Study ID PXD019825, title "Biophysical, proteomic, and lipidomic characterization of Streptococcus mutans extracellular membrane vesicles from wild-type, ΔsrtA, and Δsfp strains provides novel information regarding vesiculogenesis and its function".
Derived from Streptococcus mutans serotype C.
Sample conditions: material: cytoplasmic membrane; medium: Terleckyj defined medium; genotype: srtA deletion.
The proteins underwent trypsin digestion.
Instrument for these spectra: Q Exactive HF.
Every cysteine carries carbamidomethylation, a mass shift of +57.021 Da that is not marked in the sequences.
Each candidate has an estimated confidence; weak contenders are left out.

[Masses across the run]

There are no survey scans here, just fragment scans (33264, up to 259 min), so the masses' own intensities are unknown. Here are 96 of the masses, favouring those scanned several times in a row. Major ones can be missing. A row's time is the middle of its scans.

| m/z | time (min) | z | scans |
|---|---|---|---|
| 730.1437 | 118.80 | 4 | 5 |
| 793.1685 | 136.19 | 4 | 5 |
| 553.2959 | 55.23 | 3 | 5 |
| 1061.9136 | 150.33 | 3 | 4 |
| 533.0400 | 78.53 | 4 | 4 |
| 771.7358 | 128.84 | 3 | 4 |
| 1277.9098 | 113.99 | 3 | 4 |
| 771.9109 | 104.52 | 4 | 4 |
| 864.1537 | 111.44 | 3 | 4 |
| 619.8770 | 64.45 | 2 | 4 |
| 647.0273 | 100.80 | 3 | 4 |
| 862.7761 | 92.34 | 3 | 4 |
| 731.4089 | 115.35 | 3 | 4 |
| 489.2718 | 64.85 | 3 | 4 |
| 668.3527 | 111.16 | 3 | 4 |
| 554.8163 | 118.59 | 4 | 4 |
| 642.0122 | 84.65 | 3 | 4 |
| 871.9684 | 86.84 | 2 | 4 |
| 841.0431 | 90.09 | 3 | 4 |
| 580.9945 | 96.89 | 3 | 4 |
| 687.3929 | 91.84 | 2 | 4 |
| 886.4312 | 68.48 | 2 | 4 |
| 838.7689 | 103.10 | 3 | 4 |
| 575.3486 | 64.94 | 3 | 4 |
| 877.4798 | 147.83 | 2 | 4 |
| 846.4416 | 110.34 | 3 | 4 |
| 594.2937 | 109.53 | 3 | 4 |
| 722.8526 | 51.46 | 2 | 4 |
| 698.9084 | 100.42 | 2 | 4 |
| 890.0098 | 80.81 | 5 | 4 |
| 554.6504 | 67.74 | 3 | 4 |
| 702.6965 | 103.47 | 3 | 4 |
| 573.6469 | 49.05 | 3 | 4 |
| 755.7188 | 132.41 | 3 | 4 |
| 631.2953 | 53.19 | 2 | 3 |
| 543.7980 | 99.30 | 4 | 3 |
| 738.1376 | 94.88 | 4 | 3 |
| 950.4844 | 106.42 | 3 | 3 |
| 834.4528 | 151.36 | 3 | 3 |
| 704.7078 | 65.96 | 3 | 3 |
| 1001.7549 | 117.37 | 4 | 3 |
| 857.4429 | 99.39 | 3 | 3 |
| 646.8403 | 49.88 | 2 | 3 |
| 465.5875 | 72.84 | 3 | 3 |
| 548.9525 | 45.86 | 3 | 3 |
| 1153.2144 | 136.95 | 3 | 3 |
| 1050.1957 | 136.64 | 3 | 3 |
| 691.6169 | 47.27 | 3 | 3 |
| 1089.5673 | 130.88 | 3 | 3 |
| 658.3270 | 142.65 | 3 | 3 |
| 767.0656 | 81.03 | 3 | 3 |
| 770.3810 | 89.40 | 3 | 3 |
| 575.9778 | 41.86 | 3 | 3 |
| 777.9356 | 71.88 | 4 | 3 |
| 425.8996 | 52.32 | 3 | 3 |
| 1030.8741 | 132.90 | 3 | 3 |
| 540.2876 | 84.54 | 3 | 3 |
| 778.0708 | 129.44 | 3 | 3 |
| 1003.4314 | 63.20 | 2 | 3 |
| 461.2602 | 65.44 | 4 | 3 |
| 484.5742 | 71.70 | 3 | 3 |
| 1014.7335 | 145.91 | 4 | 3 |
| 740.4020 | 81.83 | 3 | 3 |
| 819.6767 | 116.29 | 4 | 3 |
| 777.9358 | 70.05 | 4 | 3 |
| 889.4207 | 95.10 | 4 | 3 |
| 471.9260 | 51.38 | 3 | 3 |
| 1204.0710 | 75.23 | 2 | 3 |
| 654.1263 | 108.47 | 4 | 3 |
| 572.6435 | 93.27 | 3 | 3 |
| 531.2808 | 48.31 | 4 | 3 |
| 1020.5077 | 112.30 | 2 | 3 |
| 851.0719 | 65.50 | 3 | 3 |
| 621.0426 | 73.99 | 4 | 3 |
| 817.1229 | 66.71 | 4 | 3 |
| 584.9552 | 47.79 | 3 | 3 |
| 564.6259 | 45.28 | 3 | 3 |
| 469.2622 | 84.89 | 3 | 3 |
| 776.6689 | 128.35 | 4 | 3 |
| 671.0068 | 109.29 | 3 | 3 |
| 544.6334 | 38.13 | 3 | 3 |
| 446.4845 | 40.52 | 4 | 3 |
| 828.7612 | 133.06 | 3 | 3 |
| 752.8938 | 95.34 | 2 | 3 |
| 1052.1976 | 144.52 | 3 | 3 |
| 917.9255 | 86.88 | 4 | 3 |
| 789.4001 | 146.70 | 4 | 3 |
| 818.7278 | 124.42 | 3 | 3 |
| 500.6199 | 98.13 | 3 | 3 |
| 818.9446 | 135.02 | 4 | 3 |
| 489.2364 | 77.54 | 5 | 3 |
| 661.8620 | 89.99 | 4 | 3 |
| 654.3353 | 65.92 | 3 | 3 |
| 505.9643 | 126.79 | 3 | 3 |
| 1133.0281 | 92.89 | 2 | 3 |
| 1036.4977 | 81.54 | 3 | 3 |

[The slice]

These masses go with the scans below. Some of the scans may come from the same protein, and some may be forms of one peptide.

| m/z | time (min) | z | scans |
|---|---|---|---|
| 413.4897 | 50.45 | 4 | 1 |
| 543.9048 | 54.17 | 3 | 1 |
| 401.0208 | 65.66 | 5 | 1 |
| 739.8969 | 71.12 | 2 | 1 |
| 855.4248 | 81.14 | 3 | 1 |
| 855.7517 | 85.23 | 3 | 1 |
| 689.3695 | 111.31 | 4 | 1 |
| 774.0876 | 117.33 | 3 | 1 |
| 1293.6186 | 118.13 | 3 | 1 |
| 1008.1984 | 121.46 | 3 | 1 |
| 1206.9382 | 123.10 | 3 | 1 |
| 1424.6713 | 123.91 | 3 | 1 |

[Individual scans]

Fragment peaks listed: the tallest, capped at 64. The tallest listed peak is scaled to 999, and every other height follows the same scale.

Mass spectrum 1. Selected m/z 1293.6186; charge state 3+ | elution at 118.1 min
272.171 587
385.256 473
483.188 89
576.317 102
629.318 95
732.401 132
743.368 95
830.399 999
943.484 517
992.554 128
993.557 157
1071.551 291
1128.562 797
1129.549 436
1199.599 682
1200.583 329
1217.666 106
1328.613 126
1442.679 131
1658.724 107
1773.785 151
Best hit: unidentified

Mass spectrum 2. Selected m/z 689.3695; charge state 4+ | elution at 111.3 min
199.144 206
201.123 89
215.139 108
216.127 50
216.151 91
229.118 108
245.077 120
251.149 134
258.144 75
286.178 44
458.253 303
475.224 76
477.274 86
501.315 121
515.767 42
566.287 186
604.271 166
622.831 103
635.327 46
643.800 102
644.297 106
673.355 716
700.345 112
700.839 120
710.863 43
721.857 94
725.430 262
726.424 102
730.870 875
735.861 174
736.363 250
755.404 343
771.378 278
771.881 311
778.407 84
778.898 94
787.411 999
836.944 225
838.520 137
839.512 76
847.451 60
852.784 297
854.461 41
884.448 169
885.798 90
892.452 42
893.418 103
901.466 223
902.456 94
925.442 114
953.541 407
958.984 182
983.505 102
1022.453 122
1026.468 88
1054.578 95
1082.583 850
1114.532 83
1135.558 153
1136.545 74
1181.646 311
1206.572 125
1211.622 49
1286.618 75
Best hit: VVLREQLDEVLDTLTDREENVLR
How sure: 0.99
Alternatives: none
Fragment matches:
mz,ion
199.144,b2
201.123,int(LD-CO)
215.139,int(TL)
229.118,int(LD)
245.077,int(DE)
458.253,y7^2
477.274,b8^2
501.315,y4
515.767,y8^2
566.287,y9^2
622.831,y10^2
673.355,y11^2
725.430,b6
730.870,y12^2
778.407,y13-H2O^2
778.898,y13-NH3^2
787.411,y13^2
836.944,y14^2
838.520,b7
852.784,y21^3
854.461,b15-NH3^2
885.798,y22^3
901.466,y15^2
953.541,b8
958.984,y16^2
1082.583,b9
1135.558,y19-NH3^2
1181.646,b10

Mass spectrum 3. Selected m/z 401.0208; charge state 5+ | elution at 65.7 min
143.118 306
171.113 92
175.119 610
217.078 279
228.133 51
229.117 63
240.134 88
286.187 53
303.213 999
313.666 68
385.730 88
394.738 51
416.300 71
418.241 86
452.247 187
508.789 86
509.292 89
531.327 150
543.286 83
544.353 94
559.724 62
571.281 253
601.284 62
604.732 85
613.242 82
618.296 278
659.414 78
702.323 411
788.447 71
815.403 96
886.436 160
Best hit: unassigned

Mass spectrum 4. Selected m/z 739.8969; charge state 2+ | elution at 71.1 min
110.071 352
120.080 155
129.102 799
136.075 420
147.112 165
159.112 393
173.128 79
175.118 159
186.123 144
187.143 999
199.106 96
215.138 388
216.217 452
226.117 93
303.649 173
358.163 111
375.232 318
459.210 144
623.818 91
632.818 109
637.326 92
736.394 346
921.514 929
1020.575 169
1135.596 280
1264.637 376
Best hit: TLEDVGKVFDVTR
How sure: 0.99
Alternatives: none
Fragment matches:
mz,ion
120.080,imm. F
175.118,y1
186.123,int(GK)
187.143,a2
215.138,b2
375.232,y3
459.210,b4
623.818,y11-H2O^2
632.818,y11^2
637.326,y5
736.394,y6
921.514,y8
1020.575,y9
1135.596,y10
1264.637,y11

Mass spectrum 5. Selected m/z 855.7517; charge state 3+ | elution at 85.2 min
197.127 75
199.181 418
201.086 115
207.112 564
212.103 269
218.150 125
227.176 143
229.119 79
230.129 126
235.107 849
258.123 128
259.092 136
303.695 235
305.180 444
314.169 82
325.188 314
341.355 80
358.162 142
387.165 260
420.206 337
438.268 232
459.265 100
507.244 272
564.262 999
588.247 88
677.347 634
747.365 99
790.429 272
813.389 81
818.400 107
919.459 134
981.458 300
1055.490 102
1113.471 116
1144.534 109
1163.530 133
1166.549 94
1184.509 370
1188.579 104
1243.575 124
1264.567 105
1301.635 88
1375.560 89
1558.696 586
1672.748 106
Best hit: YAVEEIKPEELTDEELLGSN[Deamidated]SAK
How sure: 0.99
Alternatives: none
Fragment matches:
mz,ion
199.181,int(LL-CO)
207.112,a2
218.150,y2
227.176,int(LL)
229.119,int(VE)
235.107,b2
259.092,int(EE)
305.180,y3
358.162,int(VEE)
420.206,y4
507.244,y5
564.262,y6
677.347,y7
790.429,y8
818.400,y15^2
919.459,y9
1163.530,y11
1188.579,b10
1264.567,y12

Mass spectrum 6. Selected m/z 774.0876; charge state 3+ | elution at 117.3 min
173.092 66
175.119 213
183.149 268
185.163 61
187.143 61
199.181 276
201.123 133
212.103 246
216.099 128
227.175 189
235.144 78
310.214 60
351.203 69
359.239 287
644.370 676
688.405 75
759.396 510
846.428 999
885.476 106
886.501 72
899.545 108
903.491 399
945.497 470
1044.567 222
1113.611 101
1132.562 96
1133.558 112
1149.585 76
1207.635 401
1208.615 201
Best hit: LIAGYGITNPIYVVSN[Deamidated]GIDLAR
How sure: 0.99
Alternatives: none
Fragment matches:
mz,ion
175.119,y1
199.181,a2
212.103,int(NP)
216.099,int(TN)
227.175,b2
359.239,y3
644.370,y6
688.405,b7
759.396,y7
846.428,y8
885.476,b9-H2O
903.491,b9
945.497,y9
1044.567,y10
1207.635,y11

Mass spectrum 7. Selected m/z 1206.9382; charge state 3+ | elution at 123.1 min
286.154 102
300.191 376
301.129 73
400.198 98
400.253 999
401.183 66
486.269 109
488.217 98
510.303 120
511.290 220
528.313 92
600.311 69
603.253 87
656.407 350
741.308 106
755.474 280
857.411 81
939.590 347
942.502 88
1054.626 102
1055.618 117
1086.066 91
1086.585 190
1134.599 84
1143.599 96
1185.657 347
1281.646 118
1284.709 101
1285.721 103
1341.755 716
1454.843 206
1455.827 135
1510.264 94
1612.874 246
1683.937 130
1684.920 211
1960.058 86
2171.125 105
Best hit: unassigned
A peptide near this m/z would explain some peaks: TVVWNGPM[Oxidation]GVFENPDFQAGTIGVMDAIVKQPGVK, charge 3, m/z 1206.61; its peaks: b3 300.191, y4 400.253, b4 486.269, y5 528.313, b5 600.311, y6 656.407, y7 755.474, y10 1054.626, y13 1341.755, y14 1454.843, y17 1683.937

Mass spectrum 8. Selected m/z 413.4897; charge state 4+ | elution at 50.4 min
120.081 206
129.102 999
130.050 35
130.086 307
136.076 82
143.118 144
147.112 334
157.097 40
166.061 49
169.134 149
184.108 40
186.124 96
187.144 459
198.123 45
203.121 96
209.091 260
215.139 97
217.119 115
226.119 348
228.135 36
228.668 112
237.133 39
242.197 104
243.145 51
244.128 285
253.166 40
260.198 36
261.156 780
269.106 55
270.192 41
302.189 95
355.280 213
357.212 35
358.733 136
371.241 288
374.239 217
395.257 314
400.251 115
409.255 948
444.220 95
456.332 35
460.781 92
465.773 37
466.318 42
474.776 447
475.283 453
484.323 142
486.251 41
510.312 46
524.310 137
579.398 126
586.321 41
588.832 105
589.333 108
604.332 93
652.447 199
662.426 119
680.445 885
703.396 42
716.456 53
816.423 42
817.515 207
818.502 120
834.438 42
Best hit: TIRIPVHMVETINK
How sure: 0.99
Alternatives: none
Fragment matches:
mz,ion
129.102,y1-H2O
130.086,y1-NH3
147.112,y1
186.124,b3^2
187.144,a2
215.139,b2
228.135,int(IN)
237.133,int(VH)
242.197,int(IR-CO)
243.145,y2-H2O
244.128,y2-NH3
261.156,y2
269.106,int(HM)
270.192,int(IR)
357.212,y3-NH3
371.241,b3
374.239,y3
400.251,b7-H2O^2
409.255,b7^2
456.332,a4
465.773,b8-H2O^2
466.318,b4-H2O
474.776,b8^2
475.283,y4
484.323,b4
486.251,y8^2
524.310,b9^2
586.321,y5-H2O
588.832,b10^2
589.333,b10^2 isotope
604.332,y5
652.447,a6
680.445,b6
703.396,y6
816.423,y7-H2O
834.438,y7

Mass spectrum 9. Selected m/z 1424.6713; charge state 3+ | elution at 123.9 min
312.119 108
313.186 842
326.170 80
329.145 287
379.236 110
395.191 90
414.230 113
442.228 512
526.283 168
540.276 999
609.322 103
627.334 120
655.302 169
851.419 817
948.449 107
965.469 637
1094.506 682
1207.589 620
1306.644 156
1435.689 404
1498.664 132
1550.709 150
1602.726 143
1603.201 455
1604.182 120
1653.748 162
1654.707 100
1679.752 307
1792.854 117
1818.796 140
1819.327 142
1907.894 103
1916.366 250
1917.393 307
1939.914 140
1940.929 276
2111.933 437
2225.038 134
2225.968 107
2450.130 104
Best hit: IAQEPVSLETPIGEEDDSHLGDFIEDEVIENPVDYTTR
How sure: 0.90
Alternatives: none
Fragment matches:
mz,ion
313.186,b3
326.170,int(EPV)
329.145,int(AQE)
414.230,a4
442.228,b4
526.283,int(PVSLE)
540.276,y4
627.334,int(PVSLET)
655.302,y5
851.419,y7
948.449,y8-NH3
965.469,y8
1094.506,y9
1207.589,y10
1306.644,y11
1435.689,y12
1550.709,y13
1602.726,y28^2
1679.752,y14
1792.854,y15
1939.914,y16
1940.929,y16 isotope
2225.038,y19

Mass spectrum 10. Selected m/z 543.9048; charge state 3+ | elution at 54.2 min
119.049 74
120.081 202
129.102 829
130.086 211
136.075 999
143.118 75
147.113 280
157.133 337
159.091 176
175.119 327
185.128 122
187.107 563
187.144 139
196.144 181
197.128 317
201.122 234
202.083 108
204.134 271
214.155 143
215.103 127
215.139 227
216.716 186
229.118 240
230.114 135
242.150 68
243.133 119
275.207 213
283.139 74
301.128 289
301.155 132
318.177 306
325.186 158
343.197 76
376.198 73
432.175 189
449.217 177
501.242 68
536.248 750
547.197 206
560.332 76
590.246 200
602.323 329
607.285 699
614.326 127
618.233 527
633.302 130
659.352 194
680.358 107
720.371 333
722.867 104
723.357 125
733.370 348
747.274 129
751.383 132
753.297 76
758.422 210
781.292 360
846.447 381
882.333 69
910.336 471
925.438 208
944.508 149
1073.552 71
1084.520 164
Best hit: YHMDAYELASMNGK
How sure: 0.99
Alternatives: none
Fragment matches:
mz,ion
129.102,y1-H2O
130.086,y1-NH3
136.075,imm. Y
147.113,y1
157.133,int(LA-CO)
185.128,int(LA)
187.107,y2-NH3
204.134,y2
215.139,int(EL-CO)
243.133,int(EL)
301.128,b2
318.177,y3
449.217,y4
536.248,y5
547.197,b4
607.285,y6
618.233,b5
720.371,y7
753.297,a6
781.292,b6
910.336,b7

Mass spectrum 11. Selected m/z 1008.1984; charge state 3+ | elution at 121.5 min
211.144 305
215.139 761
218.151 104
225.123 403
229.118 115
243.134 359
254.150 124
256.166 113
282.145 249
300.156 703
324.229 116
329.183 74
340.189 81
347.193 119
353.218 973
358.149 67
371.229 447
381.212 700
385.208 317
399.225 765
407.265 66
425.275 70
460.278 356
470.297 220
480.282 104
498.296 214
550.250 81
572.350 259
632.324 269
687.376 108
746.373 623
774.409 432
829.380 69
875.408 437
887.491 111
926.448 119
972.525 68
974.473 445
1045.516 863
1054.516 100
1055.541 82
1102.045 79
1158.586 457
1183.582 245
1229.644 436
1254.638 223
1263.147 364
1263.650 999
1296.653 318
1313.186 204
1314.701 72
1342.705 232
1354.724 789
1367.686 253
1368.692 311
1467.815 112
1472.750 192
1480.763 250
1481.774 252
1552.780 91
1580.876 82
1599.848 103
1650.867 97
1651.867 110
Best hit: EIGVVPLLTNEEEKELAIAVENGDLEAK
How sure: 0.99
Alternatives: none
Fragment matches:
mz,ion
211.144,int(PL)
215.139,a2
218.151,y2
225.123,b2-H2O
229.118,int(VE)
243.134,b2
256.166,int(GVV)
282.145,b3-H2O
300.156,b3
324.229,int(PLL)
329.183,y3-H2O
347.193,y3
353.218,int(GVVP)
371.229,a4
381.212,b4-H2O
399.225,b4
425.275,int(PLLT)
460.278,y4
470.297,a5
480.282,b5-H2O
498.296,b5
632.324,y6
746.373,y7
875.408,y8
974.473,y9
1045.516,y10
1158.586,y11
1229.644,y12
1254.638,y23-NH3^2
1263.147,y23^2
1263.650,y23^2 isotope
1342.705,y13
1599.848,y15

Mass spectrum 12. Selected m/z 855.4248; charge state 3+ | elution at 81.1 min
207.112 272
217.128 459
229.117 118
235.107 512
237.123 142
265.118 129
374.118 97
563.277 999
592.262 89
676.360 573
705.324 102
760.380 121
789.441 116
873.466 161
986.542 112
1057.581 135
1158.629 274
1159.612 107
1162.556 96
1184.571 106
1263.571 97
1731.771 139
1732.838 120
Relative to scan 5, the neutral mass is about 0.98 Da lighter. Recurring here: that scan's b2. Shifted by that mass: that scan's y6 to 563.277, y7 to 676.360, y8 to 789.441, y11 to 1162.556.
Best hit: YAVEEIKPEELTDEELLGSNSAK
How sure: 0.90
Alternatives: none
Fragment matches:
mz,ion
207.112,a2
229.117,int(VE)
235.107,b2
374.118,int(DEE)
563.277,y6
592.262,b5
676.360,y7
789.441,y8
1162.556,y11

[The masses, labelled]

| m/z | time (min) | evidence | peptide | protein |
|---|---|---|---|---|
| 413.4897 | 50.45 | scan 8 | TIRIPVHMVETINK | sigA |
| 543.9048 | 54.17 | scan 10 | YHMDAYELASMNGK | SMU_367 |
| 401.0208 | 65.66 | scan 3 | no label | - |
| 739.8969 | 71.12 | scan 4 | TLEDVGKVFDVTR | sigA |
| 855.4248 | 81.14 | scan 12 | YAVEEIKPEELTDEELLGSNSAK | sigA |
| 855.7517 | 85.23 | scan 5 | YAVEEIKPEELTDEELLGSN[Deamidated]SAK | sigA |
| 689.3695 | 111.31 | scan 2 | VVLREQLDEVLDTLTDREENVLR | sigA |
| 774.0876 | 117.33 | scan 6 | LIAGYGITNPIYVVSN[Deamidated]GIDLAR | Glycosyltransferase (A0AAX1K2N6) |
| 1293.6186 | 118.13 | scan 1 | no label | - |
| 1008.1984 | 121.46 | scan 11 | EIGVVPLLTNEEEKELAIAVENGDLEAK | sigA |
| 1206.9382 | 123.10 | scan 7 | no label | - |
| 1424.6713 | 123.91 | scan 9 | IAQEPVSLETPIGEEDDSHLGDFIEDEVIENPVDYTTR | sigA |

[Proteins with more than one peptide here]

- Scans 2, 4, 5, 8, 9, 11 and 12: 6 peptides of RNA polymerase sigma factor SigA (sigA, O33662). These scans cover residues 74-96, 107-134, 207-220, 258-318 and 330-342 of its 371 residues.